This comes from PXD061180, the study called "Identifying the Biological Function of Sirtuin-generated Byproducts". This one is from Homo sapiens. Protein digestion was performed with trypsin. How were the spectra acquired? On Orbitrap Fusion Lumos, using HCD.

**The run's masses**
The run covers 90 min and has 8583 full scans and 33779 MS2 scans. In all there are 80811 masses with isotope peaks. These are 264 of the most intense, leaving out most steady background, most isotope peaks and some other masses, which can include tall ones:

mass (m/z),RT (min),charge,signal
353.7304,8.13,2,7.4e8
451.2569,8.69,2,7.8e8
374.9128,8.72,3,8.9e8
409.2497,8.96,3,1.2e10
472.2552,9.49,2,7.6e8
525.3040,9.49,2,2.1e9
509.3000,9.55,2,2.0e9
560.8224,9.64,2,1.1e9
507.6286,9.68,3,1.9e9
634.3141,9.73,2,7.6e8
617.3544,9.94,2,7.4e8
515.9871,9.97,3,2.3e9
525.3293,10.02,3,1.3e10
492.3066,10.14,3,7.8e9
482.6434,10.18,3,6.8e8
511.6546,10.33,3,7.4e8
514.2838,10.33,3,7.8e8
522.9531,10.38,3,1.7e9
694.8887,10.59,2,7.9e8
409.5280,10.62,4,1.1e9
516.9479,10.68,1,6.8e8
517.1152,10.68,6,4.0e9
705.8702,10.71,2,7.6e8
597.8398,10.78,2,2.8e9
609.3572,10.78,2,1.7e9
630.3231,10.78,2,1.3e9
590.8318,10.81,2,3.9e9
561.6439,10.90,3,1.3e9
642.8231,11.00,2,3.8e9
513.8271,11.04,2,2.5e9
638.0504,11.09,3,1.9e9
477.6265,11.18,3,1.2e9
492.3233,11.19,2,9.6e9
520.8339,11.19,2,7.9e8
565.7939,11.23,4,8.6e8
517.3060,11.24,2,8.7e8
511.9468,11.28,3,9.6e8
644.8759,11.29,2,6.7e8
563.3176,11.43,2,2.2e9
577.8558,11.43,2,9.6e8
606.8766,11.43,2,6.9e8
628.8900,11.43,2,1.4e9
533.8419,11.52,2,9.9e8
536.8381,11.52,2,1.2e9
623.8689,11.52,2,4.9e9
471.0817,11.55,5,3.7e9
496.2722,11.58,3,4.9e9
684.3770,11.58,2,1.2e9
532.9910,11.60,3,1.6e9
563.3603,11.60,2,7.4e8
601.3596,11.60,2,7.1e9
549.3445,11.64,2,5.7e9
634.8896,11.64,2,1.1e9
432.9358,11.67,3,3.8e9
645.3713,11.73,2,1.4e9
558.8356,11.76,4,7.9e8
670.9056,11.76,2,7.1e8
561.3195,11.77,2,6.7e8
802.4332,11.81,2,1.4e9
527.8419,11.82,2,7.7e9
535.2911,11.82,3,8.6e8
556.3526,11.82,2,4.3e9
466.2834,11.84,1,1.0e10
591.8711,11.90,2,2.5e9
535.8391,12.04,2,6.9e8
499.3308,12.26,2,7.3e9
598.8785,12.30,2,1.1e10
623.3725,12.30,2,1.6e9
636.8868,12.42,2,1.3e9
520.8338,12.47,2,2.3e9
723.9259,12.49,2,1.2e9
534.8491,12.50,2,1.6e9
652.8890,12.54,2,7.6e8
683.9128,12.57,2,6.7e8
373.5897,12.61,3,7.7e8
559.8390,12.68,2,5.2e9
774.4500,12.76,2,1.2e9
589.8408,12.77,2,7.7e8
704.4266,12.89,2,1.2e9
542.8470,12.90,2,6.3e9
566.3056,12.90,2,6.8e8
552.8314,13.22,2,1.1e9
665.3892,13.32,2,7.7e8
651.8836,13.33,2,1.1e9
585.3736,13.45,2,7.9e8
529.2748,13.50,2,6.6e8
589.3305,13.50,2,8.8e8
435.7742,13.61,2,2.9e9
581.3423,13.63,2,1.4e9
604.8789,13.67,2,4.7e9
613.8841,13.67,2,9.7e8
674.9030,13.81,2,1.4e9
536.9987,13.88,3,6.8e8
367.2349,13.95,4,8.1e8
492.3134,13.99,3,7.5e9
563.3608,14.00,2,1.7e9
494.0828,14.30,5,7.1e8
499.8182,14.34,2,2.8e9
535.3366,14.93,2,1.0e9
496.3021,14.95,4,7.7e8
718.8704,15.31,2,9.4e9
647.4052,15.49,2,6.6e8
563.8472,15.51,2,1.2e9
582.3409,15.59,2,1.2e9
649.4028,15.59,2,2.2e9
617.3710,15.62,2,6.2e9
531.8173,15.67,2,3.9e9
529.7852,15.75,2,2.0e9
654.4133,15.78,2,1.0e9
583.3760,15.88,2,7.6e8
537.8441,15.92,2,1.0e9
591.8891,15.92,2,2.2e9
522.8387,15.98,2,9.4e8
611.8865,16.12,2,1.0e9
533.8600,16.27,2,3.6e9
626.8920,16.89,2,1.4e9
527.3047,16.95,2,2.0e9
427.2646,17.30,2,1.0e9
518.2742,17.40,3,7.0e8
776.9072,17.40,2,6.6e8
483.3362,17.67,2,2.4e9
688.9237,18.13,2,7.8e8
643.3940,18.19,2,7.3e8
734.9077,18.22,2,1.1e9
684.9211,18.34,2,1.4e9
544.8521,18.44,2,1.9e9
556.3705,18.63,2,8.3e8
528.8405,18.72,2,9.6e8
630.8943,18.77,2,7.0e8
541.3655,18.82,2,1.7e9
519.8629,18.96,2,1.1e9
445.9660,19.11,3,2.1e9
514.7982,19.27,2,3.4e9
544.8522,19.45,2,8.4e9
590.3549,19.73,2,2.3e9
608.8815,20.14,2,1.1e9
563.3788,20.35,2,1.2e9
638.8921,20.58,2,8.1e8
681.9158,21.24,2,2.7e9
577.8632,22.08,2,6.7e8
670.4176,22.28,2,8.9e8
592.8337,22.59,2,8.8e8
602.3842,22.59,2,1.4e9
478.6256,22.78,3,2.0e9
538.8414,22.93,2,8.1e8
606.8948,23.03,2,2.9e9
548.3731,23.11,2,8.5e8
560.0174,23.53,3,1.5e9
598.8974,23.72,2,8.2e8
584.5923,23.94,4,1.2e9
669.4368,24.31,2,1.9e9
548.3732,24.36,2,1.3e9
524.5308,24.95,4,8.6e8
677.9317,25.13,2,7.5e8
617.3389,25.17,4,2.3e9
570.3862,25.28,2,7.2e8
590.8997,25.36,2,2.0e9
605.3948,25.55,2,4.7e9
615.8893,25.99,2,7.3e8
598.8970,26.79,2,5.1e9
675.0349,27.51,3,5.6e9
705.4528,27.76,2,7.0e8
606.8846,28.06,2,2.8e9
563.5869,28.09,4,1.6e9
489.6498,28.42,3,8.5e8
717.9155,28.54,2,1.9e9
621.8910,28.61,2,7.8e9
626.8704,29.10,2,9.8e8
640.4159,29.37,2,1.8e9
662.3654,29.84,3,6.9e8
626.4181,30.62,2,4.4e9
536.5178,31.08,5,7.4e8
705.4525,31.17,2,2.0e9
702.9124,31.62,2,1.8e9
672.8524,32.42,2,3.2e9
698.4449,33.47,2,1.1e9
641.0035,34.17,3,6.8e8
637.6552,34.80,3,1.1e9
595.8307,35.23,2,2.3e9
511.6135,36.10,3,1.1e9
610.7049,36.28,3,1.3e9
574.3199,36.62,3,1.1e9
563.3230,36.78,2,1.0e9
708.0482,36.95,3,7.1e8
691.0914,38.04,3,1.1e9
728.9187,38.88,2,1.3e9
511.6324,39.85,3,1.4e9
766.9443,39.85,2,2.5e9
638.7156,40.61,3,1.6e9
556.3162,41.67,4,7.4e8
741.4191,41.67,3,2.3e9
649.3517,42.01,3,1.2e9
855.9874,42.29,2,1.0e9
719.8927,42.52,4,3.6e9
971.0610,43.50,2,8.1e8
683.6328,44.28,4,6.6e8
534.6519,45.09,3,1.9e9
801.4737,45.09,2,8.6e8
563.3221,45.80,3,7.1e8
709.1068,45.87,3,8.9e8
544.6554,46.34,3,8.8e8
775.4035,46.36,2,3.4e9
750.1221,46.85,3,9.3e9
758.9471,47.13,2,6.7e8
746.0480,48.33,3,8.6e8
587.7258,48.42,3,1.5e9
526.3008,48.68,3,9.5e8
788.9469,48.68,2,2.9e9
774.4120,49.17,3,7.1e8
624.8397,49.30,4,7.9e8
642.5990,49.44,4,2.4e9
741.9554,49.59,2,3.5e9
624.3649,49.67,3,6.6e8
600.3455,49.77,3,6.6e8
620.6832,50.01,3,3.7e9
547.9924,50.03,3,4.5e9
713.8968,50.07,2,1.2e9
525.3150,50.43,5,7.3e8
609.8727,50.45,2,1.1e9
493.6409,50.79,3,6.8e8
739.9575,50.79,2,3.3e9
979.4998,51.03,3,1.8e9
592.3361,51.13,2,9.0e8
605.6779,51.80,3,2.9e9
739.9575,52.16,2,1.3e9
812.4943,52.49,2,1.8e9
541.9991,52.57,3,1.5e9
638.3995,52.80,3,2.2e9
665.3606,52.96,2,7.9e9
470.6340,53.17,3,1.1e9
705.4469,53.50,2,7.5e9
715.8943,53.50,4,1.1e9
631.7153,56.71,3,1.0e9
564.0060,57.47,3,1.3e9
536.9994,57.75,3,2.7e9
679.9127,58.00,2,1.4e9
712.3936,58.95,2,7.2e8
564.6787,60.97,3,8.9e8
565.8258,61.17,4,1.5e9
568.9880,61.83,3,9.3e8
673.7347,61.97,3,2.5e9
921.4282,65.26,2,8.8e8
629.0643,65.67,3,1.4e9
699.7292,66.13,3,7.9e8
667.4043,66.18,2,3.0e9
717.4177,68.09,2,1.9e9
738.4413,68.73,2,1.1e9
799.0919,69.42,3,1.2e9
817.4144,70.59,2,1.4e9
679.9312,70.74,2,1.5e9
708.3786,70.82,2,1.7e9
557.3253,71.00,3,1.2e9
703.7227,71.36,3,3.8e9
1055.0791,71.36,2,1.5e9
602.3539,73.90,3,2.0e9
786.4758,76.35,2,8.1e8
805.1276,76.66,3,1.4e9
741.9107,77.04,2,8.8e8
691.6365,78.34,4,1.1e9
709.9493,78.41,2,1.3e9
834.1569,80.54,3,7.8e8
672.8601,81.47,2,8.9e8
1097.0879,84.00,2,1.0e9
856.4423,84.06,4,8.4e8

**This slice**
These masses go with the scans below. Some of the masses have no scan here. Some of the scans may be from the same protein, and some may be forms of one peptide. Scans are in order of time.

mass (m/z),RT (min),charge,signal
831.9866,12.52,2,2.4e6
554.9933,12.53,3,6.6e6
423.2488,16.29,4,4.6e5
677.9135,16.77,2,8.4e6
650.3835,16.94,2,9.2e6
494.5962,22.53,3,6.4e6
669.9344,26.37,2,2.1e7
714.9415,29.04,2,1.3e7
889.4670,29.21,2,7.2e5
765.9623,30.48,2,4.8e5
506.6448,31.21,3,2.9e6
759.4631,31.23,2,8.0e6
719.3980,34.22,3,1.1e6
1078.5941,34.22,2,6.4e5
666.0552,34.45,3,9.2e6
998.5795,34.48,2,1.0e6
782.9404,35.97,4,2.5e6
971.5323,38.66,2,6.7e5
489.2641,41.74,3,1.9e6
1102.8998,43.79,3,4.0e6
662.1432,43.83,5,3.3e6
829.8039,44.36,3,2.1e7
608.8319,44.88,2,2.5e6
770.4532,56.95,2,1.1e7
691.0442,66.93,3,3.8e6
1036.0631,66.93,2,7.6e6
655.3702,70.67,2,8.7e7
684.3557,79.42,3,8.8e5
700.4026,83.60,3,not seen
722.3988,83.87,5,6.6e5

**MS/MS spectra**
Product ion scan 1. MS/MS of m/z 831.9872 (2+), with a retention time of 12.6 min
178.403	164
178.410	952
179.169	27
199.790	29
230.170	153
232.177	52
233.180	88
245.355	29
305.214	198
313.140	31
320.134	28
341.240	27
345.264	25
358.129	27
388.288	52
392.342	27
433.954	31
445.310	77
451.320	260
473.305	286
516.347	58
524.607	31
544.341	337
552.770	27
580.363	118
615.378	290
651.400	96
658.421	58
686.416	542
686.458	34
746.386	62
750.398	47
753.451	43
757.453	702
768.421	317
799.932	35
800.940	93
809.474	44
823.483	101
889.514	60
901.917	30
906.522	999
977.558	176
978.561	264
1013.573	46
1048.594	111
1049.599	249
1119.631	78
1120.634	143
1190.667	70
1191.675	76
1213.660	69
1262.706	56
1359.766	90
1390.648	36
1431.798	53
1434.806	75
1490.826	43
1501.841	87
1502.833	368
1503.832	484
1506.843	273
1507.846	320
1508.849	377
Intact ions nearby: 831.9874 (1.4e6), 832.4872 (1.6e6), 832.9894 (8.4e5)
Marked peaks: {"y1 +K(tmtpro)": 451.320, "y2 +E": 580.363, "y3 +A": 651.400, "y5 +GT": 809.474, "y6 +P": 906.522, "y7 +A": 977.558, "y8 +A": 1048.594, "y9 +A": 1119.631, "y10 +A": 1190.667, "b2 +(tmtpro)-PA": 473.305, "b3 +A": 544.341, "b4 +A": 615.378, "b5 +A": 686.416, "b6 +A": 757.453, "a2": 445.310, "a3": 516.347, "a5": 658.421, "whole tag": 305.214, "y10 M+1": 1191.675}
Peptide call: (tmtpro)-PAAAAAPGTAEK(tmtpro) [0.99]
Source protein: Serpin H1 (SERPINH1, P50454)

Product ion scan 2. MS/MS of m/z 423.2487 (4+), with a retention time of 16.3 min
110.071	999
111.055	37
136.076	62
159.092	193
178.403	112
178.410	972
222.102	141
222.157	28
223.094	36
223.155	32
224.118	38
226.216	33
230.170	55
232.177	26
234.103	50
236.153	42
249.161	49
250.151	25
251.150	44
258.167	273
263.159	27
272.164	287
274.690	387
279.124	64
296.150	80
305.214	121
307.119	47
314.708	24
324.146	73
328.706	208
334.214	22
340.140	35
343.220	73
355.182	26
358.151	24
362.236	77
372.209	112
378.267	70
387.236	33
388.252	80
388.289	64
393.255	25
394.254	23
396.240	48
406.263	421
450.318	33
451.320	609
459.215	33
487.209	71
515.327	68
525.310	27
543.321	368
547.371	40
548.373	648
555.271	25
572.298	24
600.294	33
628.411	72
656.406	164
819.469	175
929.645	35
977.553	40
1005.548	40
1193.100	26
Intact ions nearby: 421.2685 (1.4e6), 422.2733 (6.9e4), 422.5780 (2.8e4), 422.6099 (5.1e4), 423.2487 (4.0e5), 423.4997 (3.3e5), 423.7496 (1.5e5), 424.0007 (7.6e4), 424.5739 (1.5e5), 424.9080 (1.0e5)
Marked peaks: {"y1 +K(tmtpro)": 451.320, "y2 +P": 548.373, "y2 2+": 274.690, "y3 2+ +H": 343.220, "b1 +(tmtpro)-T": 406.263, "b2 +H": 543.321, "b2 2+": 272.164, "b3 +L": 656.406, "b3 2+": 328.706, "b4 +Y": 819.469, "b5 +W": 1005.548, "b2-H2O": 525.310, "b2-H2O 2+": 263.159, "a1": 378.267, "a2": 515.327, "a3": 628.411, "a5": 977.553, "int(HL-CO)": 223.155, "int(HL)": 251.150, "int(WH-CO)": 296.150, "int(WH)": 324.146, "int(YWH)": 487.209, "int(HLYW)": 600.294, "imm H": 110.071, "imm Y": 136.076, "imm W": 159.092, "whole tag": 305.214}
Peptide call: (tmtpro)-THLYWHPK(tmtpro) [0.99]
Source protein: 2',5'-phosphodiesterase 12 (PDE12, Q6L8Q7)

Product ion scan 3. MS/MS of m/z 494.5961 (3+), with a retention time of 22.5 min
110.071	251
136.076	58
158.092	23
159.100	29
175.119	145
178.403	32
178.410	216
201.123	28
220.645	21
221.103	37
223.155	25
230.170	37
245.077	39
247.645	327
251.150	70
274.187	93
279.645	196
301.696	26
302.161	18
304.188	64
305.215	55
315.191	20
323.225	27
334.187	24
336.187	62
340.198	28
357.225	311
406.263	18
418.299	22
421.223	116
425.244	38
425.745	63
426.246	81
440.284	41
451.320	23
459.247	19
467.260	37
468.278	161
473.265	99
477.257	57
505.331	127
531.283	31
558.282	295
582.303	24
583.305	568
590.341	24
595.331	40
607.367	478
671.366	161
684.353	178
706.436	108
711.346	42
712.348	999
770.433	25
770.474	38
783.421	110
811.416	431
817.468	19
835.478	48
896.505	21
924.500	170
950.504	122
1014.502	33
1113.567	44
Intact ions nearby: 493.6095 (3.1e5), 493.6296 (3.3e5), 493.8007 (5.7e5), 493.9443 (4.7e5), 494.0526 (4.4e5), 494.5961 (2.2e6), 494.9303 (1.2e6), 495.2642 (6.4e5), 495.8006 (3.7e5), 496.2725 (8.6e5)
Marked peaks: {"y1 +R": 175.119, "y2 +V": 274.187, "y3 +M(ox)": 421.223, "y4 +H": 558.282, "y4 2+": 279.645, "y5 +L": 671.366, "y5 2+": 336.187, "y6 +V": 770.433, "y8 +DE": 1014.502, "b1 +(tmtpro)-Y": 468.278, "b2 +D": 583.305, "b3 +E": 712.348, "b4 +V": 811.416, "b5 +L": 924.500, "b6 2+ +H": 531.283, "y1-NH3": 158.092, "y3-CH4SO": 357.225, "y4-CH4SO 2+": 247.645, "y5-CH4SO": 607.367, "y5-CH4SO 2+": 304.188, "y6-CH4SO": 706.436, "y7-CH4SO": 835.478, "y8-CH4SO": 950.504, "a1": 440.284, "a3": 684.353, "a4": 783.421, "a5": 896.505, "p-CH4SO 3+": 473.265, "int(LH-CO)": 223.155, "int(DE)": 245.077, "int(LH)": 251.150, "imm H": 110.071, "imm Y": 136.076, "whole tag": 305.215}
Peptide call: (tmtpro)-YDEVLHM(ox)VR [0.99]
Source protein: Coatomer subunit alpha (COPA, P53621)

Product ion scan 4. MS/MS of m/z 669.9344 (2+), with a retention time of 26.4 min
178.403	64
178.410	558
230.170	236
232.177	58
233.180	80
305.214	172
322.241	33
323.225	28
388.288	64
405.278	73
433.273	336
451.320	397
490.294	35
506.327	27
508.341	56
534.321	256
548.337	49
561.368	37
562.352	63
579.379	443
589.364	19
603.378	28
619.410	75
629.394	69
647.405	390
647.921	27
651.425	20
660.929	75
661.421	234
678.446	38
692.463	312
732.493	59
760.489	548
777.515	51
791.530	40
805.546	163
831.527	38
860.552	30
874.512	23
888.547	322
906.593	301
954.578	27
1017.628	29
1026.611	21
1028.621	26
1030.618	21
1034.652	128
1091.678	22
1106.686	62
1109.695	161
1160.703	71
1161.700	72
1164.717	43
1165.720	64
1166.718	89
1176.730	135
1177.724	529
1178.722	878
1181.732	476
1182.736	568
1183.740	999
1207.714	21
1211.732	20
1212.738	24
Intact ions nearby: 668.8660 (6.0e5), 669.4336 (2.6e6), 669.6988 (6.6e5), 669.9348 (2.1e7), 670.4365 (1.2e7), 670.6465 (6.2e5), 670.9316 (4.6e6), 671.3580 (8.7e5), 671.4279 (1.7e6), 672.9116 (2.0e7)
Marked peaks: {"y1 +K(tmtpro)": 451.320, "y2 +G": 508.341, "y3 +A": 579.379, "y4 +V": 678.446, "y5 +L": 791.530, "b3 +(tmtpro)-GSV": 548.337, "b4 +L": 661.421, "b5 +V": 760.489, "b6 +A": 831.527, "b7 +G": 888.547, "y3-H2O": 561.368, "y3-NH3": 562.352, "a5": 732.493, "a7": 860.552, "p-H2O 2+": 660.929, "whole tag": 305.214}
Peptide call: (tmtpro)-GSVLVAGK(tmtpro) [0.85]; or (tmtpro)-QTLLGAK(tmtpro) [0.05]
More than one sequence is compatible with the scan.
Source protein: Translation initiation factor IF-2, mitochondrial (MTIF2, P46199)

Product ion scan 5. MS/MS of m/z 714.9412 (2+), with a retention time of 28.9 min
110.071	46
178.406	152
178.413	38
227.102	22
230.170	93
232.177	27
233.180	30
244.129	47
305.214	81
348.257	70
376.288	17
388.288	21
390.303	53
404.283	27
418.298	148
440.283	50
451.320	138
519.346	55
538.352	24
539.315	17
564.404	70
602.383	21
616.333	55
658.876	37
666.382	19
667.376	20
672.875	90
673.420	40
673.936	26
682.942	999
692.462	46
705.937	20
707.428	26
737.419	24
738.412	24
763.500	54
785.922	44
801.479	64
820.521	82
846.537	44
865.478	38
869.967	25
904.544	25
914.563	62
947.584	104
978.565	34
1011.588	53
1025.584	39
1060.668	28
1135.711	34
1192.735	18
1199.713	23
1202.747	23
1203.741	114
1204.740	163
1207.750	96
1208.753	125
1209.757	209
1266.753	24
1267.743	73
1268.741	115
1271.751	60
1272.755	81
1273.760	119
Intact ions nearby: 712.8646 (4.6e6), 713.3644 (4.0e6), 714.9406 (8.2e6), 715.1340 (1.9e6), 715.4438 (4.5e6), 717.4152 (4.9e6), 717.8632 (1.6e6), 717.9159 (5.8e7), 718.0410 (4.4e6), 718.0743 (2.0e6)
Marked peaks: {"y1 +K(tmtpro)": 451.320, "y2 +L": 564.404, "y3 +Q": 692.462, "y4 +A": 763.500, "y6 +TM(ox)": 1011.588, "b1 +(tmtpro)-L": 418.298, "b2 +T": 519.346, "b3 +M(ox)": 666.382, "b4 +A": 737.419, "b5 +Q": 865.478, "b6 +L": 978.565, "y5-CH4SO": 846.537, "y6-CH4SO": 947.584, "b3-CH4SO": 602.383, "b4-CH4SO": 673.420, "b5-CH4SO": 801.479, "b6-CH4SO": 914.563, "a1": 390.303, "p-CH4SO 2+": 682.942, "p-H2O 2+": 705.937, "whole tag": 305.214}
Peptide call: (tmtpro)-LTM(ox)AQLK(tmtpro) [0.99]
Source protein: Signal recognition particle subunit SRP72 (SRP72, O76094)

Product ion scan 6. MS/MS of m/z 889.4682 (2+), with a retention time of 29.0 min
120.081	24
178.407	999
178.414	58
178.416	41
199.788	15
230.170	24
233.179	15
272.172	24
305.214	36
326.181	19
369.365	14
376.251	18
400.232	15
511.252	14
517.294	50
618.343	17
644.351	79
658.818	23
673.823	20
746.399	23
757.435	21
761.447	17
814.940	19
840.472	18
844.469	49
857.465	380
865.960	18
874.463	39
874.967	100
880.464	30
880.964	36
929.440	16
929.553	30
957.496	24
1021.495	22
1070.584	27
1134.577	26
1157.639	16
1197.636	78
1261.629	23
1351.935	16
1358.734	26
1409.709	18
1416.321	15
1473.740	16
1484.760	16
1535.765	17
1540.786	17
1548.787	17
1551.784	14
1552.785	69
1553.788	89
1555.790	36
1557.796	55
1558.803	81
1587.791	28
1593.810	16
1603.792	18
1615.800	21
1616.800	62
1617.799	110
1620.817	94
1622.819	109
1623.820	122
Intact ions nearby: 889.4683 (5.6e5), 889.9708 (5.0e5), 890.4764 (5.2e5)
Marked peaks: {"y2 +PR": 272.172, "y3 +Q": 400.232, "y5 +PF": 644.351, "y6 +I": 757.435, "y10": 1261.629, "b2 +(tmtpro)-PD": 517.294, "b3 +T": 618.343, "b4 +Q": 746.399, "b5 +Q": 874.463, "b6 +M(ox)": 1021.495, "b7 +I": 1134.577, "y7-CH4SO": 840.472, "y10-CH4SO": 1197.636, "b6-CH4SO": 957.496, "b7-CH4SO": 1070.584, "p-CH4SO 2+": 857.465, "p-H2O 2+": 880.464, "imm F": 120.081, "whole tag": 305.214, "p-H2O 2+ M+1": 880.964}
Peptide call: (tmtpro)-PDTQQM(ox)IPFQPR [0.90]
Source protein: Cleavage stimulation factor subunit 3 (CSTF3, Q12996)

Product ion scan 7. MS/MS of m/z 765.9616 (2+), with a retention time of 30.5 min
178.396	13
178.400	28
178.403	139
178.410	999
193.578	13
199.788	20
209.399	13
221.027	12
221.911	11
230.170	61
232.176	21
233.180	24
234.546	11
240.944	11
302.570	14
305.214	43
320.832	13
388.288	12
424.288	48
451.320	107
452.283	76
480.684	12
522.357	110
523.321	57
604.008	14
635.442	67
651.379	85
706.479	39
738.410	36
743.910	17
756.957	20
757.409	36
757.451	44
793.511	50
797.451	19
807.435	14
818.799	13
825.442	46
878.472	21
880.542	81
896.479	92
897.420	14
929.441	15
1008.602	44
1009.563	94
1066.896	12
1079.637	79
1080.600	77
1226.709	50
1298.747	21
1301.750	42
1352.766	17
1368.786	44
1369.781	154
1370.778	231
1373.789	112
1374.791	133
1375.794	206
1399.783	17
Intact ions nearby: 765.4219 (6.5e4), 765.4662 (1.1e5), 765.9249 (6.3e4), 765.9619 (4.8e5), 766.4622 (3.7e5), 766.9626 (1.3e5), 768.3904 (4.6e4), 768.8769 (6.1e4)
Marked peaks: {"y1 +K(tmtpro)": 451.320, "y2 +A": 522.357, "y3 +L": 635.442, "y4 +A": 706.479, "y5 +S": 793.511, "y6 +S": 880.542, "y7 +Q": 1008.602, "y8 +A": 1079.637, "b1 +(tmtpro)-F": 452.283, "b2 +A": 523.321, "b3 +Q": 651.379, "b4 +S": 738.410, "b5 +S": 825.442, "b6 +A": 896.479, "b7 +L": 1009.563, "b8 +A": 1080.600, "b5-H2O": 807.435, "b6-H2O": 878.472, "a1": 424.288, "a5": 797.451, "p-H2O 2+": 756.957, "p-NH3 2+": 757.451, "whole tag": 305.214}
Peptide call: (tmtpro)-FAQSSALAK(tmtpro) [0.99]
Source protein: Zinc finger protein 771 (ZNF771, Q7L3S4)

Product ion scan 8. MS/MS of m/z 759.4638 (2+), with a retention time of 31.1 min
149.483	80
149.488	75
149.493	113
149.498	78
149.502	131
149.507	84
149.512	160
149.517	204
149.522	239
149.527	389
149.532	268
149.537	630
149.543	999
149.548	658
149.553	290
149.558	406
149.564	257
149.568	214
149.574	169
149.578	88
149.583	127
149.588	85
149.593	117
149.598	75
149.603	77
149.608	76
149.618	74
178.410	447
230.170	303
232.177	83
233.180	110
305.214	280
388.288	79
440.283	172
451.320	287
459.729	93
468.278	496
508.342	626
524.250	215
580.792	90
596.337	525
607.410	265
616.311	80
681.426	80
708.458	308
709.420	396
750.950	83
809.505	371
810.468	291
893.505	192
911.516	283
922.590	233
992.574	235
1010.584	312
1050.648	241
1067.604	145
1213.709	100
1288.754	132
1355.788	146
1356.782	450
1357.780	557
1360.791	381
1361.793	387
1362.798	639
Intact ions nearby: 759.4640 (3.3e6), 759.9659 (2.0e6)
Marked peaks: {"y1 +K(tmtpro)": 451.320, "y2 +G": 508.342, "y3 +V": 607.410, "y4 +T": 708.458, "y5 +T": 809.505, "y6 +L": 922.590, "y7 +Q": 1050.648, "b1 +(tmtpro)-Y": 468.278, "b2 +Q": 596.337, "b3 +L": 709.420, "b4 +T": 810.468, "b5 +T": 911.516, "b6 +V": 1010.584, "b7 +G": 1067.604, "b5-H2O": 893.505, "b6-H2O": 992.574, "a1": 440.283, "a3": 681.426, "p-NH3 2+": 750.950, "whole tag": 305.214}
Peptide call: (tmtpro)-YQLTTVGK(tmtpro) [0.99]
Source protein: Coatomer subunit alpha (COPA, P53621)

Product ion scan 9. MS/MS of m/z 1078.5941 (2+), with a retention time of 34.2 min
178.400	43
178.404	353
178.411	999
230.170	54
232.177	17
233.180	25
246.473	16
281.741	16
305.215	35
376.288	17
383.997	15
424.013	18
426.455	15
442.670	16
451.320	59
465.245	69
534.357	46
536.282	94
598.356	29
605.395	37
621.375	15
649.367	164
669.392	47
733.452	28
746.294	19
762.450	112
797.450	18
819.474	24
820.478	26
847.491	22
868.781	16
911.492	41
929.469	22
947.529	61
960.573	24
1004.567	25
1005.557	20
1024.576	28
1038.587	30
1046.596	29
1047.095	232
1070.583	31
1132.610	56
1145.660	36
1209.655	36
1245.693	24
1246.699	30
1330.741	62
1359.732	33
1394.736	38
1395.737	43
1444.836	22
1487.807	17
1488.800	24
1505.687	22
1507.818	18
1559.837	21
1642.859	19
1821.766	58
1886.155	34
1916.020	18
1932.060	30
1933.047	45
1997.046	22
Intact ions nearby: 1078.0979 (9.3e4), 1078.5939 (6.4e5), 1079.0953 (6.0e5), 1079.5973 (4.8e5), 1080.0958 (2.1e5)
Marked peaks: {"y1 +K(tmtpro)": 451.320, "y2 +M(ox)": 598.356, "y3 +A": 669.392, "y4 +Q": 797.450, "y5 +N": 911.492, "y6 +L": 1024.576, "y8 +GQ": 1209.655, "y10 +GQ": 1394.736, "y11 +I": 1507.818, "b1 +(tmtpro)-C(cam)": 465.245, "b2 +A": 536.282, "b3 +L": 649.367, "b4 +I": 762.450, "b5 +G": 819.474, "b6 +Q": 947.529, "b8 +GQ": 1132.610, "b9 +L": 1245.693, "b10 +N": 1359.732, "b11 +Q": 1487.807, "y2-CH4SO": 534.357, "y3-CH4SO": 605.395, "y4-CH4SO": 733.452, "y5-CH4SO": 847.491, "y6-CH4SO": 960.573, "y8-CH4SO": 1145.660, "y10-CH4SO": 1330.741, "a3": 621.375, "p-CH4SO 2+": 1046.596, "whole tag": 305.215, "b9 M+1": 1246.699, "y10 M+1": 1395.737, "b11 M+1": 1488.800}
Peptide call: (tmtpro)-C(cam)ALIGQGQLNQAM(ox)K(tmtpro) [0.99]
Source protein: Signal recognition particle subunit SRP72 (SRP72, O76094)

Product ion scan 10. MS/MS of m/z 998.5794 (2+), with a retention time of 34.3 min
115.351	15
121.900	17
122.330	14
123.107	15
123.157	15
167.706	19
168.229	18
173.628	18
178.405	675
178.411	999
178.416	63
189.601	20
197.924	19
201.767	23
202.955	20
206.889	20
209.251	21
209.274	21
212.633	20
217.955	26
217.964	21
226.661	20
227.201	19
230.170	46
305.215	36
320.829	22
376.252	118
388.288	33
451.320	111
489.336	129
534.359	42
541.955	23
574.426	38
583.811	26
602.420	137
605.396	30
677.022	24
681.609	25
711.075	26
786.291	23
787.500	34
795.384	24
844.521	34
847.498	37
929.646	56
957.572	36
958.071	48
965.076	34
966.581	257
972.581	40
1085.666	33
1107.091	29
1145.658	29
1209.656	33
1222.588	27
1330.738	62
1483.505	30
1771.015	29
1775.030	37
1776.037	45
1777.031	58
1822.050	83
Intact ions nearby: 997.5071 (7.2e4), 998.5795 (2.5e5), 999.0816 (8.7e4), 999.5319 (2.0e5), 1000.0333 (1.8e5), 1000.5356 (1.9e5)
Relative to scan 9, this peptide measures about 160.03 Da lighter. Shared peaks include that scan's y1 and y8. Moved by the same mass: that scan's b2 to 376.252 (b1 here), b3 to 489.336 (b2 here), b4 to 602.420 (b3 here), b6 to 787.500 (b5 here), b8 to 972.581 (b7 here).
Marked peaks: {"y1 +K(tmtpro)": 451.320, "y8": 1209.656, "b1 +(tmtpro)-A": 376.252, "b2 +L": 489.336, "b3 +I": 602.420, "b5 +GQ": 787.500, "b6 +G": 844.521, "b7 +Q": 972.581, "b8 +L": 1085.666, "y2-CH4SO": 534.359, "y3-CH4SO": 605.396, "y5-CH4SO": 847.498, "y8-CH4SO": 1145.658, "y10-CH4SO": 1330.738, "a3": 574.426, "p-CH4SO 2+": 966.581, "whole tag": 305.215}
Peptide call: (tmtpro)-ALIGQGQLNQAM(ox)K(tmtpro) [0.99]
Source protein: Signal recognition particle subunit SRP72 (SRP72, O76094)

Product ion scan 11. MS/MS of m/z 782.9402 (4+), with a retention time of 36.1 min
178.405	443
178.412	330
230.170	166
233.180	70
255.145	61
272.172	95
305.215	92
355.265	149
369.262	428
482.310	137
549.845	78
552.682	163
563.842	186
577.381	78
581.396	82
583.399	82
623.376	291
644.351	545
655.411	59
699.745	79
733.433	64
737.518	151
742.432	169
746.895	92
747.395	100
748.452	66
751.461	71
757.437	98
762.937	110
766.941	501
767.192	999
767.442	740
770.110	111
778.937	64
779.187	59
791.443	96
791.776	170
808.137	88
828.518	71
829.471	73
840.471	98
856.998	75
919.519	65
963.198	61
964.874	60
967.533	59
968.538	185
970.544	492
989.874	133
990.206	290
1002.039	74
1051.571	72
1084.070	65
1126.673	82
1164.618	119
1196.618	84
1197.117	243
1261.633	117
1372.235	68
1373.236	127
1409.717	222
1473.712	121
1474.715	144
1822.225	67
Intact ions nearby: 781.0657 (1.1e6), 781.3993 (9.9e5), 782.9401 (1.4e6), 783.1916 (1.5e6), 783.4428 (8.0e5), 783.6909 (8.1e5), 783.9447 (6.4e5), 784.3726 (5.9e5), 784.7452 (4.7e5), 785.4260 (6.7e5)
Relative to scan 6, this peptide measures about 1350.81 Da heavier. The peaks in common include that scan's y2, y5, y6 and y10.
Marked peaks: {"y2 +PR": 272.172, "y5 +PFQ": 644.351, "y6 +I": 757.437, "y10": 1261.633, "y12 +PD": 1473.712, "y14 2+ +PK(tmtpro)": 1002.039, "y17 2+ +PEY": 1196.618, "b1 +(tmtpro)-K(tmtpro)": 737.518, "b1 2+": 369.262, "b3 2+ +PE": 482.310, "b4 +Y": 1126.673, "b4 2+": 563.842, "b6 2+ +PK(tmtpro)": 828.518, "b6 3+": 552.682, "b8 3+ +PD": 623.376, "b10 3+ +TQ": 699.745, "b11 3+ +Q": 742.432, "b12 3+ +M(ox)": 791.443, "y2-NH3": 255.145, "y7-CH4SO": 840.471, "y8-CH4SO": 968.538, "y12-CH4SO": 1409.717, "y17-CH4SO 2+": 1164.618, "p-CH4SO 4+": 766.941, "int(PEYPK(tmtpro))": 919.519, "whole tag": 305.215, "p-CH4SO 4+ M+1": 767.192, "p-CH4SO 4+ M+2": 767.442, "b12 3+ M+1": 791.776, "y12 M+1": 1474.715}
Peptide call: (tmtpro)-K(tmtpro)PEYPK(tmtpro)PDTQQM(ox)IPFQPR [0.99]
Source protein: Cleavage stimulation factor subunit 3 (CSTF3, Q12996)

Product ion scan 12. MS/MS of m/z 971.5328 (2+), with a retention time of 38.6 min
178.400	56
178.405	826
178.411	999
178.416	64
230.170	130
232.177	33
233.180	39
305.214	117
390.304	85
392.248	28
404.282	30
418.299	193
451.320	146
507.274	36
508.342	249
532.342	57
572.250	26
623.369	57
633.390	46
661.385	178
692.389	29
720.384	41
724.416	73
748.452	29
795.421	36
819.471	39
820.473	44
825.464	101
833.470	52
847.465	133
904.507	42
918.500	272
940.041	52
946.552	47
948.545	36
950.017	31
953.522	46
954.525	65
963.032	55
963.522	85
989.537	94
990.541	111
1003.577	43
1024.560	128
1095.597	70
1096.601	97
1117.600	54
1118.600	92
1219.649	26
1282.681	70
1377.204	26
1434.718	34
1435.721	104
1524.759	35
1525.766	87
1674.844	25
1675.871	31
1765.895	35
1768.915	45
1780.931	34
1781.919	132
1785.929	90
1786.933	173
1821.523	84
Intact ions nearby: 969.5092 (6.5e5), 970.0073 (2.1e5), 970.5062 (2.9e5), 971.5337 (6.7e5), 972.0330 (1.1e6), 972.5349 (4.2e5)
Marked peaks: {"y1 +K(tmtpro)": 451.320, "y2 +G": 508.342, "y3 +D": 623.369, "y4 +T": 724.416, "y5 +T": 825.464, "y6 +Q": 953.522, "y7 +A": 1024.560, "y8 +A": 1095.597, "y11 +NEW": 1524.759, "b1 +(tmtpro)-I": 418.299, "b2 +N": 532.342, "b3 +E": 661.385, "b4 +W": 847.465, "b5 +A": 918.500, "b6 +A": 989.537, "b7 +Q": 1117.600, "b10 +TTD": 1434.718, "a1": 390.304, "a3": 633.390, "a4": 819.471, "whole tag": 305.214, "b6 M+1": 990.541}
Peptide call: (tmtpro)-INEWAAQTTDGK(tmtpro) [0.99]
Source protein: Serpin H1 (SERPINH1, P50454)

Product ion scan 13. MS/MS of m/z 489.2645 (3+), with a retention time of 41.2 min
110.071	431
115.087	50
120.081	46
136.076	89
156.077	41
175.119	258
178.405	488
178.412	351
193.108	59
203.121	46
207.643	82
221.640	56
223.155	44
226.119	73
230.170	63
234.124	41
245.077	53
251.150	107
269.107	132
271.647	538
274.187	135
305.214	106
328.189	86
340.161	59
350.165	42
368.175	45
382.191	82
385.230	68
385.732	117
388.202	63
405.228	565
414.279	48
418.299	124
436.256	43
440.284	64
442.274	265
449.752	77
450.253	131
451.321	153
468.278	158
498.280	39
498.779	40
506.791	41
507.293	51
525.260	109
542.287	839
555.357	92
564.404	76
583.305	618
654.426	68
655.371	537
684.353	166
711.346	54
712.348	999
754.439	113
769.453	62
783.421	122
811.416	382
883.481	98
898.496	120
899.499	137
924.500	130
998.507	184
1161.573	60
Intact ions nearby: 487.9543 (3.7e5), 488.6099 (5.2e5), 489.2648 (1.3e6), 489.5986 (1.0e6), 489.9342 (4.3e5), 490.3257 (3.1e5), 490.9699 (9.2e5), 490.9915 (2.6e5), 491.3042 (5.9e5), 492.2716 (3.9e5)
Relative to scan 3, this peptide measures about 15.99 Da lighter. Recurring here: scan 3's b1, b2, b3, b4, b5, y1 and y2. Moved by the same mass, divided by the ion's charge: that scan's y3 to 405.228, y4 to 542.287, y4 2+ to 271.647, y5 to 655.371, y5 2+ to 328.189.
Marked peaks: {"y1 +R": 175.119, "y2 +V": 274.187, "y3 +M": 405.228, "y4 +H": 542.287, "y4 2+": 271.647, "y5 +L": 655.371, "y5 2+": 328.189, "y6 +V": 754.439, "y7 +E": 883.481, "y8 +D": 998.507, "b1 +(tmtpro)-Y": 468.278, "b2 +D": 583.305, "b3 +E": 712.348, "b4 +V": 811.416, "b5 +L": 924.500, "y3-NH3": 388.202, "y4-NH3": 525.260, "a1": 440.284, "a3": 684.353, "a4": 783.421, "int(LH-CO)": 223.155, "int(DE)": 245.077, "int(LH)": 251.150, "int(HM)": 269.107, "int(HMV)": 368.175, "int(LHM)": 382.191, "imm H": 110.071, "imm Y": 136.076, "whole tag": 305.214}
Peptide call: (tmtpro)-YDEVLHMVR [0.99]
Source protein: Coatomer subunit alpha (COPA, P53621)

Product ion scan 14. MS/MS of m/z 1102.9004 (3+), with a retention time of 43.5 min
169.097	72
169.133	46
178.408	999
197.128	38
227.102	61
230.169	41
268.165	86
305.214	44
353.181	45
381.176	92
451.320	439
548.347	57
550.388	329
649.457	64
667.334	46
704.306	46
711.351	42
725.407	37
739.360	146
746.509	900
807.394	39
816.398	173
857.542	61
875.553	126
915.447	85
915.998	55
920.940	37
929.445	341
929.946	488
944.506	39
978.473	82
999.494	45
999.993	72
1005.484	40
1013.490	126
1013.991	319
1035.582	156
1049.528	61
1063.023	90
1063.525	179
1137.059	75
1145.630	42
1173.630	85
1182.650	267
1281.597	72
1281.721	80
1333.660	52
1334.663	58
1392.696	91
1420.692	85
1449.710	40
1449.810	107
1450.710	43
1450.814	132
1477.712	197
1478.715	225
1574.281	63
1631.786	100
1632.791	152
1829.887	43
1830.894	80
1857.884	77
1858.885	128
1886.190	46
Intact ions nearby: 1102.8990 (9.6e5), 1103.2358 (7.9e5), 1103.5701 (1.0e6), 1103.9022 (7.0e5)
Marked peaks: {"y1 +K(tmtpro)": 451.320, "y2 +V": 550.388, "y3 +V": 649.457, "y4 +P": 746.509, "y5 +E": 875.553, "y6 +C(cam)": 1035.582, "y7 +F": 1182.650, "y8 +V": 1281.721, "y10 +PA": 1449.810, "y10 2+": 725.407, "b2 +(tmtpro)-SR": 548.347, "b10": 1173.630, "b11 +C(cam)": 1333.660, "b11 2+": 667.334, "b12 +S": 1420.692, "b13 +G": 1477.712, "b13 2+": 739.360, "b15 +PG": 1631.786, "b15 2+": 816.398, "b17 +PE": 1857.884, "b17 2+": 929.445, "b19 2+ +PA": 1013.490, "b20 2+ +V": 1063.023, "y5-H2O": 857.542, "y26-NH3 2+": 1449.710, "b15-H2O 2+": 807.394, "b17-NH3 2+": 920.940, "a10": 1145.630, "a12": 1392.696, "a17": 1829.887, "int(PA)": 169.097, "int(PV-CO)": 169.133, "int(PV)": 197.128, "int(PE)": 227.102, "int(PAV)": 268.165, "int(PGPE)": 381.176, "int(PAVFC(cam)E)": 704.306, "whole tag": 305.214, "b17 2+ M+1": 929.946, "b20 2+ M+1": 1063.525, "b11 M+1": 1334.663, "y10 M+1": 1450.814, "b13 M+1": 1478.715, "b15 M+1": 1632.791, "a17 M+1": 1830.894, "b17 M+1": 1858.885}
Peptide call: (tmtpro)-SRPNASGGAAC(cam)SGPGPEPAVFC(cam)EPVVK(tmtpro) [0.99]
Source protein: 2',5'-phosphodiesterase 12 (PDE12, Q6L8Q7)

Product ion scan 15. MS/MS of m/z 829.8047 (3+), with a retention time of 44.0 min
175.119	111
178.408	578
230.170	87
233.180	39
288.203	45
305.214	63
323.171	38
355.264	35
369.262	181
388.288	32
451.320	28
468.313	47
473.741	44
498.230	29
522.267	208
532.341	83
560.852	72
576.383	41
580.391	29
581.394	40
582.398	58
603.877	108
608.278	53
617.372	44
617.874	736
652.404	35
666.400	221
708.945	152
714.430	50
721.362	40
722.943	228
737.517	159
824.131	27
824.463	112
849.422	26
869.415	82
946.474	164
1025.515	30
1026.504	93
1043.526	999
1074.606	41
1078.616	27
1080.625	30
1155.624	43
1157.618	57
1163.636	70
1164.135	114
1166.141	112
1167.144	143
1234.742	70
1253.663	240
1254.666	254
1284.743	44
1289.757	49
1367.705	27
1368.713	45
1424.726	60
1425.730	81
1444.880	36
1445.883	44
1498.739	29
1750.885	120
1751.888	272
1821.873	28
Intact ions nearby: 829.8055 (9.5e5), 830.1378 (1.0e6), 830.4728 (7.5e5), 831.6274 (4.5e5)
Marked peaks: {"y1 +R": 175.119, "y5": 608.278, "y6 +I": 721.362, "y7 +Q": 849.422, "y8 +P": 946.474, "y8 2+": 473.741, "y9 +P": 1043.526, "y9 2+": 522.267, "y11 +PL": 1253.663, "y12 +N": 1367.705, "y13 +G": 1424.726, "y16 +PTQ": 1750.885, "b1 +(tmtpro)-K(tmtpro)": 737.517, "b1 2+": 369.262, "b3 2+ +PT": 468.313, "b4 2+ +Q": 532.341, "b5 2+ +G": 560.852, "b6 +N": 1234.742, "b6 2+": 617.874, "b7 2+ +P": 666.400, "b8 +L": 1444.880, "b8 2+": 722.943, "y9-H2O": 1025.515, "y9-NH3": 1026.504, "b8-NH3 2+": 714.430, "p-NH3 3+": 824.131, "int(PPQ)": 323.171, "int(PTQGN)": 498.230, "whole tag": 305.214, "y11 M+1": 1254.666, "y13 M+1": 1425.730, "b8 M+1": 1445.883}
Peptide call: (tmtpro)-K(tmtpro)PTQGNPLPPQIFNGDR [0.99]
Source protein: SH3 domain-binding glutamic acid-rich-like protein 2 (SH3BGRL2, Q9UJC5)

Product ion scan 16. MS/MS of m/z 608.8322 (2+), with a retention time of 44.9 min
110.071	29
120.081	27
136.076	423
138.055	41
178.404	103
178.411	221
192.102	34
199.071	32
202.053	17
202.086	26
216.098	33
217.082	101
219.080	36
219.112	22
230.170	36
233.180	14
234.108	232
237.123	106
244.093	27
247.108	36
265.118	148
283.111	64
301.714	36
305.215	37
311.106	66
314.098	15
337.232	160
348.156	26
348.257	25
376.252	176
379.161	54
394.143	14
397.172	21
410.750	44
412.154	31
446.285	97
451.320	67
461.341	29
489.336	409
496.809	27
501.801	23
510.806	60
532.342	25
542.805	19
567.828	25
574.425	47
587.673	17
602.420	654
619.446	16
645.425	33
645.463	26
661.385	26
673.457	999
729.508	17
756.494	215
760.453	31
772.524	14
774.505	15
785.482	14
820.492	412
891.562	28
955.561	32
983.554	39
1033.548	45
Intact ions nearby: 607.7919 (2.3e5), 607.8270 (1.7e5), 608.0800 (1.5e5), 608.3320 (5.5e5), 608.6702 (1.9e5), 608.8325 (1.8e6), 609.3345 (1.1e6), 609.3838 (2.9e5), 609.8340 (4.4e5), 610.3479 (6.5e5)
Marked peaks: {"y2 +TN": 234.108, "y3 +Y": 397.172, "b1 +(tmtpro)-A": 376.252, "b2 +L": 489.336, "b3 +L": 602.420, "b4 +A": 673.457, "b5 +M(ox)": 820.492, "b6 +Y": 983.554, "y2-H2O": 216.098, "y2-NH3": 217.082, "y3-H2O": 379.161, "b5-CH4SO": 756.494, "a1": 348.257, "a2": 461.341, "a3": 574.425, "a4": 645.463, "a6": 955.561, "int(AM(ox))": 219.080, "int(YT-CO)": 237.123, "int(YT-H2O)": 247.108, "int(YT)": 265.118, "int(M(ox)Y-CO)": 283.111, "int(M(ox)Y)": 311.106, "int(M(ox)YT-H2O)": 394.143, "int(M(ox)YT)": 412.154, "imm Y": 136.076, "whole tag": 305.215}
Peptide call: (tmtpro)-ALLAM(ox)YTN [0.99]
Source protein: Signal recognition particle subunit SRP72 (SRP72, O76094)

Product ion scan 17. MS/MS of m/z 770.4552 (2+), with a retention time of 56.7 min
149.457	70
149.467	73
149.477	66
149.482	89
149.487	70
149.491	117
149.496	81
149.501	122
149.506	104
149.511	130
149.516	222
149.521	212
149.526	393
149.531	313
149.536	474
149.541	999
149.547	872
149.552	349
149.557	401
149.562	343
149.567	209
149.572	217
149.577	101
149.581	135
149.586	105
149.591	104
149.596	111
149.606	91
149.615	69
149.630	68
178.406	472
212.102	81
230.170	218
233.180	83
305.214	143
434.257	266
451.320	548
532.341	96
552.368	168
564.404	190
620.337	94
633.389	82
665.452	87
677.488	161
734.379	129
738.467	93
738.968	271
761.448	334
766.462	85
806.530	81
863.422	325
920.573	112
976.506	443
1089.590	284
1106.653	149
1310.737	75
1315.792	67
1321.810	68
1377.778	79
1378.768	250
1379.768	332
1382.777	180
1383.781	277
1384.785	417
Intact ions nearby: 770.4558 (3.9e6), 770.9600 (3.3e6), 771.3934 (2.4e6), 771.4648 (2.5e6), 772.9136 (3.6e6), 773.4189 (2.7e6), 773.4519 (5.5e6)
Marked peaks: {"y1 +K(tmtpro)": 451.320, "y2 +I": 564.404, "y3 +L": 677.488, "y4 +E": 806.530, "y5 +N": 920.573, "y6 +W": 1106.653, "b1 +(tmtpro)-E": 434.257, "b2 +W": 620.337, "b3 +N": 734.379, "b4 +E": 863.422, "b5 +L": 976.506, "b6 +I": 1089.590, "p-H2O 2+": 761.448, "whole tag": 305.214}
Peptide call: (tmtpro)-EWNELIK(tmtpro) [0.99]
Source protein: OTU domain-containing protein 7B (OTUD7B, Q6GQQ9)

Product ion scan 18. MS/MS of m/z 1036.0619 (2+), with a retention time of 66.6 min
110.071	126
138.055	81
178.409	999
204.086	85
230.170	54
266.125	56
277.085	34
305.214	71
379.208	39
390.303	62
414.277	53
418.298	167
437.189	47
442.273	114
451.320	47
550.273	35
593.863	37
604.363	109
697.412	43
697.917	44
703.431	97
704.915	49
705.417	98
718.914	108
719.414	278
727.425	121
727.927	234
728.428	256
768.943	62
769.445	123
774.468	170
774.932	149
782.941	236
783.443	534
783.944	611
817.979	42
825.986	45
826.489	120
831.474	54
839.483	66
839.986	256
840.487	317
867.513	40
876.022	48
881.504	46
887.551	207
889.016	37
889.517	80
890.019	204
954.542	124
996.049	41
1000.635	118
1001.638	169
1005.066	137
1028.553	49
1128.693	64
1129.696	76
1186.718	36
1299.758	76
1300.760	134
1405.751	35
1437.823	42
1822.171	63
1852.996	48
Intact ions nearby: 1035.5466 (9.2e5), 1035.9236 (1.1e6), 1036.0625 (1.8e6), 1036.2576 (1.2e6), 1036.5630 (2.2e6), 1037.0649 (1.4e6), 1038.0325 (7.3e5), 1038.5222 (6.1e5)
Marked peaks: {"b1 +(tmtpro)-L": 418.298, "b3 +GE": 604.363, "b4 +V": 703.431, "b5 +A": 774.468, "b6 +L": 887.551, "b7 +L": 1000.635, "b8 +Q": 1128.693, "b10 +GN": 1299.758, "b11 2+ +H": 718.914, "b12 2+ +Q": 782.941, "b13 2+ +I": 839.483, "b14 2+ +V": 889.016, "y2-H2O": 277.085, "a1": 390.303, "int(HQI)": 379.208, "int(QGNH)": 437.189, "imm H": 110.071, "whole tag": 305.214, "b8 M+1": 1129.696}
Peptide call: (tmtpro)-LGEVALLQGNHQIVEM(ox) [0.99]
Source protein: Coatomer subunit alpha (COPA, P53621)

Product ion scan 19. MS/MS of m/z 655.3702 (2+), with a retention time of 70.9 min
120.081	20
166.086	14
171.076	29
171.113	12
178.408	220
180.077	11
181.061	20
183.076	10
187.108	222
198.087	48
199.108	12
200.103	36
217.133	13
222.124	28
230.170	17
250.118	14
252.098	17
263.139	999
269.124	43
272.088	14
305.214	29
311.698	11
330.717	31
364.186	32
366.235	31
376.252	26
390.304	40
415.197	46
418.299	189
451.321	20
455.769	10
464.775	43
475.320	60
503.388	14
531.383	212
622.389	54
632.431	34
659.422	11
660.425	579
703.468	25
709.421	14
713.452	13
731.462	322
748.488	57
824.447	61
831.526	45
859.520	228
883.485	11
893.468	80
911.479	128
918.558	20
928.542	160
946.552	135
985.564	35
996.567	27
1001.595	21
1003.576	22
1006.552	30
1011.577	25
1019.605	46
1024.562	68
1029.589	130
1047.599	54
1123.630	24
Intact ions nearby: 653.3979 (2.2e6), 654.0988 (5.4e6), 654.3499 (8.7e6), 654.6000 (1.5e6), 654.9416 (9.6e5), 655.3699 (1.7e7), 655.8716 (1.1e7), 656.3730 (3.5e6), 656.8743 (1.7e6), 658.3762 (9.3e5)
Marked peaks: {"y2 +PA": 187.108, "b1 +(tmtpro)-A": 376.252, "b2 +V": 475.320, "b3 +F": 622.389, "b4 +S": 709.421, "b5 +D": 824.447, "b6 +S": 911.479, "b7 +L": 1024.562, "b8 +V": 1123.630, "b6-H2O": 893.468, "b7-H2O": 1006.552, "a6": 883.485, "a7": 996.567, "imm F": 120.081, "whole tag": 305.214}
Peptide call: (tmtpro)-AVFSDSLVPA [0.99]
Source protein: 2',5'-phosphodiesterase 12 (PDE12, Q6L8Q7)

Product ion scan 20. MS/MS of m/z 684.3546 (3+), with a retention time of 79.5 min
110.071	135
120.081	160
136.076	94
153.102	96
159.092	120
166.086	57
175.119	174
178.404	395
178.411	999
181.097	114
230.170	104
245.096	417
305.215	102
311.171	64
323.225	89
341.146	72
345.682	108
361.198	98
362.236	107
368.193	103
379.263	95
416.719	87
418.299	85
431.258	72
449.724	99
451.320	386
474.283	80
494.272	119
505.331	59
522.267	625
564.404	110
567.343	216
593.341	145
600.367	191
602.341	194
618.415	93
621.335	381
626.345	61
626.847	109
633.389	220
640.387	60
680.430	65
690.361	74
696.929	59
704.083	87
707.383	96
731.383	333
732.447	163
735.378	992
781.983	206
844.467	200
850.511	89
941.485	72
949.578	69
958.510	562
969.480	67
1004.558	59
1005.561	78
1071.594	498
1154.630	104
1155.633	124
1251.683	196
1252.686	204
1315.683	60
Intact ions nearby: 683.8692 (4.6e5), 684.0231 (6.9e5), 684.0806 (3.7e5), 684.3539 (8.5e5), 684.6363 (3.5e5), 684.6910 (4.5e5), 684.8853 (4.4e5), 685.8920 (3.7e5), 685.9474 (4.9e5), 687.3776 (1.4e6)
Marked peaks: {"y1 +R": 175.119, "y2 +W": 361.198, "y3 +L": 474.283, "y4 +Q": 602.341, "y5 +E": 731.383, "y6 +I": 844.467, "y7 +N": 958.510, "y8 +I": 1071.594, "y10 +PM(ox)": 1315.683, "b1 +(tmtpro)-G": 362.236, "b2 +C(cam)": 522.267, "b3 +V": 621.335, "b4 +N": 735.378, "y7-NH3": 941.485, "y9-CH4SO": 1154.630, "y10-CH4SO": 1251.683, "a2": 494.272, "a3": 593.341, "a4": 707.383, "int(PM(ox))": 245.096, "int(VNP)": 311.171, "imm W": 159.092, "whole tag": 305.215, "y9-CH4SO M+1": 1155.633, "y10-CH4SO M+1": 1252.686}
Peptide call: (tmtpro)-GC(cam)VNPM(ox)INIEQLWR picked at isotope +1 [0.99]
Source protein: Cleavage stimulation factor subunit 3 (CSTF3, Q12996)

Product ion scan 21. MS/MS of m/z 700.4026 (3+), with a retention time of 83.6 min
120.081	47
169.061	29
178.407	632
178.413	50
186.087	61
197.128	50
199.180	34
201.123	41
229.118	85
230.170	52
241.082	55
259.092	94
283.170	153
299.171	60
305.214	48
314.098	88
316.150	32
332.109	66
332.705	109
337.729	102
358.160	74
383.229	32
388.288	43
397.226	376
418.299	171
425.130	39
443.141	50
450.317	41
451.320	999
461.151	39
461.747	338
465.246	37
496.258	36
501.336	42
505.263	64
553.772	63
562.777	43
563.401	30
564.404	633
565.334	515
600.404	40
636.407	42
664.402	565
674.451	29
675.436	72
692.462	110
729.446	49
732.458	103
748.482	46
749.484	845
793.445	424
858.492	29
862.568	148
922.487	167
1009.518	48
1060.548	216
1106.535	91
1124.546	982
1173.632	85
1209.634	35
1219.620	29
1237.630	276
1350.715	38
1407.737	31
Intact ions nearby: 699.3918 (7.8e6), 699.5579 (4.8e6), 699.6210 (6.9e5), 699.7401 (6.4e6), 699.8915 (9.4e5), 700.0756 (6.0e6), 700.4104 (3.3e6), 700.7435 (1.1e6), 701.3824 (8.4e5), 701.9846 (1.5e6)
Marked peaks: {"y1 +K(tmtpro)": 451.320, "y2 +L": 564.404, "y3 +Q": 692.462, "y4 +G": 749.484, "y5 +L": 862.568, "b1 +(tmtpro)-L": 418.299, "b2 +M(ox)": 565.334, "b3 +V": 664.402, "b4 +E": 793.445, "b5 +E": 922.487, "b6 +S": 1009.518, "b7 +D": 1124.546, "b8 +L": 1237.630, "b9 +L": 1350.715, "b10 +G": 1407.737, "y3-H2O": 674.451, "y3-NH3": 675.436, "y4-NH3": 732.458, "b2-CH4SO": 501.336, "b3-CH4SO": 600.404, "b4-CH4SO": 729.446, "b5-CH4SO": 858.492, "b7-CH4SO": 1060.548, "b7-H2O": 1106.535, "b8-CH4SO": 1173.632, "b8-H2O": 1219.620, "a3": 636.407, "a8": 1209.634, "int(GQ)": 186.087, "int(VE-CO)": 201.123, "int(VE)": 229.118, "int(EE-H2O)": 241.082, "int(EE)": 259.092, "int(LGQ)": 299.171, "int(ESD-H2O)": 314.098, "int(SDL)": 316.150, "int(ESD)": 332.109, "int(VEE)": 358.160, "int(EESD)": 461.151, "whole tag": 305.214}
Peptide call: (tmtpro)-LM(ox)VEESDLLGQLK(tmtpro) [0.99]
Source protein: Gamma-tubulin complex component 4 (TUBGCP4, Q9UGJ1)

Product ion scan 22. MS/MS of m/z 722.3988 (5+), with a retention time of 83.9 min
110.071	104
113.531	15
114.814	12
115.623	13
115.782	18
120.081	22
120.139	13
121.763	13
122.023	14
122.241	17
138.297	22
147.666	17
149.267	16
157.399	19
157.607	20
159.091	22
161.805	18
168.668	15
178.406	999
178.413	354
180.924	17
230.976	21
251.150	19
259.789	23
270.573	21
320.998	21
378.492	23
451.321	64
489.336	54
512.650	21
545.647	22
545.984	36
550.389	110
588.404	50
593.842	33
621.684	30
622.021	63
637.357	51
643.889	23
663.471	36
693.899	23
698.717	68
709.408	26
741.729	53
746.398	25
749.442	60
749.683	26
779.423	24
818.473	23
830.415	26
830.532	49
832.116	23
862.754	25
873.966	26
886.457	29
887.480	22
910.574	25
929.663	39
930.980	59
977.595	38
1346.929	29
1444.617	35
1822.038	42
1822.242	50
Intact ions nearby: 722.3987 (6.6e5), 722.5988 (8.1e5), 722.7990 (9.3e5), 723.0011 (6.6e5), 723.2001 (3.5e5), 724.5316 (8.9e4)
Marked peaks: {"y1 +K(tmtpro)": 451.321, "y2 +V": 550.389, "y3 +L": 663.471, "y8 2+": 593.842, "y9 2+ +S": 637.357, "y10 2+ +L": 693.899, "y14 2+": 930.980, "y20 3+": 832.116, "b2 +(tmtpro)-LA": 489.336, "b3 +V": 588.404, "b5 +IE": 830.532, "b6 +F": 977.595, "b11 2+": 749.442, "b12 3+ +H": 545.647, "b14 3+ +ID": 621.684, "imm H": 110.071, "imm F": 120.081, "b12 3+ M+1": 545.984, "b14 3+ M+1": 622.021}
Peptide call: (tmtpro)-LAVIEFHLGVNHIDTEELSAGEEHLVK(tmtpro) [0.99]
Source protein: KIF-binding protein (KIFBP, Q96EK5)

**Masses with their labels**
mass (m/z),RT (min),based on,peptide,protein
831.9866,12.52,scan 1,(tmtpro)-PAAAAAPGTAEK(tmtpro),SERPINH1
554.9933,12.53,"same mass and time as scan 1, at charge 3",(tmtpro)-PAAAAAPGTAEK(tmtpro),SERPINH1
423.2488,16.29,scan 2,(tmtpro)-THLYWHPK(tmtpro),PDE12
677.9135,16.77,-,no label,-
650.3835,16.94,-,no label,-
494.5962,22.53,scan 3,(tmtpro)-YDEVLHM(ox)VR,COPA
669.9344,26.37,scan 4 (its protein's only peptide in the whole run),(tmtpro)-GSVLVAGK(tmtpro),MTIF2 (rests on one peptide)
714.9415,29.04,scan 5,(tmtpro)-LTM(ox)AQLK(tmtpro),SRP72
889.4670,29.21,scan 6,(tmtpro)-PDTQQM(ox)IPFQPR,CSTF3
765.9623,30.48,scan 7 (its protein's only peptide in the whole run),(tmtpro)-FAQSSALAK(tmtpro),ZNF771 (rests on one peptide)
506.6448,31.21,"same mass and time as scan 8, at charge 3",(tmtpro)-YQLTTVGK(tmtpro),COPA
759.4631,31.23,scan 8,(tmtpro)-YQLTTVGK(tmtpro),COPA
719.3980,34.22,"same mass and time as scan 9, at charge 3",(tmtpro)-C(cam)ALIGQGQLNQAM(ox)K(tmtpro),SRP72
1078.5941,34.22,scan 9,(tmtpro)-C(cam)ALIGQGQLNQAM(ox)K(tmtpro),SRP72
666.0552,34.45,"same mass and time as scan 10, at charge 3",(tmtpro)-ALIGQGQLNQAM(ox)K(tmtpro),SRP72
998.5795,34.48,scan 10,(tmtpro)-ALIGQGQLNQAM(ox)K(tmtpro),SRP72
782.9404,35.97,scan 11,(tmtpro)-K(tmtpro)PEYPK(tmtpro)PDTQQM(ox)IPFQPR,CSTF3
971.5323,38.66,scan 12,(tmtpro)-INEWAAQTTDGK(tmtpro),SERPINH1
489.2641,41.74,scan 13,(tmtpro)-YDEVLHMVR,COPA
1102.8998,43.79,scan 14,(tmtpro)-SRPNASGGAAC(cam)SGPGPEPAVFC(cam)EPVVK(tmtpro),PDE12
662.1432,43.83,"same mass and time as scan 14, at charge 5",(tmtpro)-SRPNASGGAAC(cam)SGPGPEPAVFC(cam)EPVVK(tmtpro),PDE12
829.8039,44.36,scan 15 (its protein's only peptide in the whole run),(tmtpro)-K(tmtpro)PTQGNPLPPQIFNGDR,SH3BGRL2 (rests on one peptide)
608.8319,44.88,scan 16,(tmtpro)-ALLAM(ox)YTN,SRP72
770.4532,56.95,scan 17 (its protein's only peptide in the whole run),(tmtpro)-EWNELIK(tmtpro),OTUD7B (rests on one peptide)
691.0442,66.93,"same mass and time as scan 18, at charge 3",(tmtpro)-LGEVALLQGNHQIVEM(ox),COPA
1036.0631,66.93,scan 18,(tmtpro)-LGEVALLQGNHQIVEM(ox),COPA
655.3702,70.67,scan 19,(tmtpro)-AVFSDSLVPA,PDE12
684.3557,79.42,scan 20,(tmtpro)-GC(cam)VNPM(ox)INIEQLWR picked at isotope +1,CSTF3
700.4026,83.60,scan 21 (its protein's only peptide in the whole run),(tmtpro)-LM(ox)VEESDLLGQLK(tmtpro),TUBGCP4 (rests on one peptide)
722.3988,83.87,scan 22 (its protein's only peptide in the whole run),(tmtpro)-LAVIEFHLGVNHIDTEELSAGEEHLVK(tmtpro),KIFBP (rests on one peptide)

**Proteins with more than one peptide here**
- Scans 1 and 12: 2 peptides of Serpin H1 (SERPINH1, P50454). These scans cover residues 24-35 and 173-184 of its 418 residues.
- Scans 2, 14 and 19: 3 peptides of 2',5'-phosphodiesterase 12 (PDE12, Q6L8Q7). These scans cover residues 98-124, 355-364 and 455-462 of its 609 residues.
- Scans 3, 8, 13 and 18: 3 peptides of Coatomer subunit alpha (COPA, P53621). These scans cover residues 608-616, 677-692 and 1014-1021 of its 1224 residues.
- Scans 5, 9, 10 and 16: 4 peptides of Signal recognition particle subunit SRP72 (SRP72, O76094). These scans cover residues 184-197, 311-318 and 377-383 of its 671 residues.
- Scans 6, 11 and 20: 3 peptides of Cleavage stimulation factor subunit 3 (CSTF3, Q12996). These scans cover residues 175-188 and 578-595 of its 717 residues.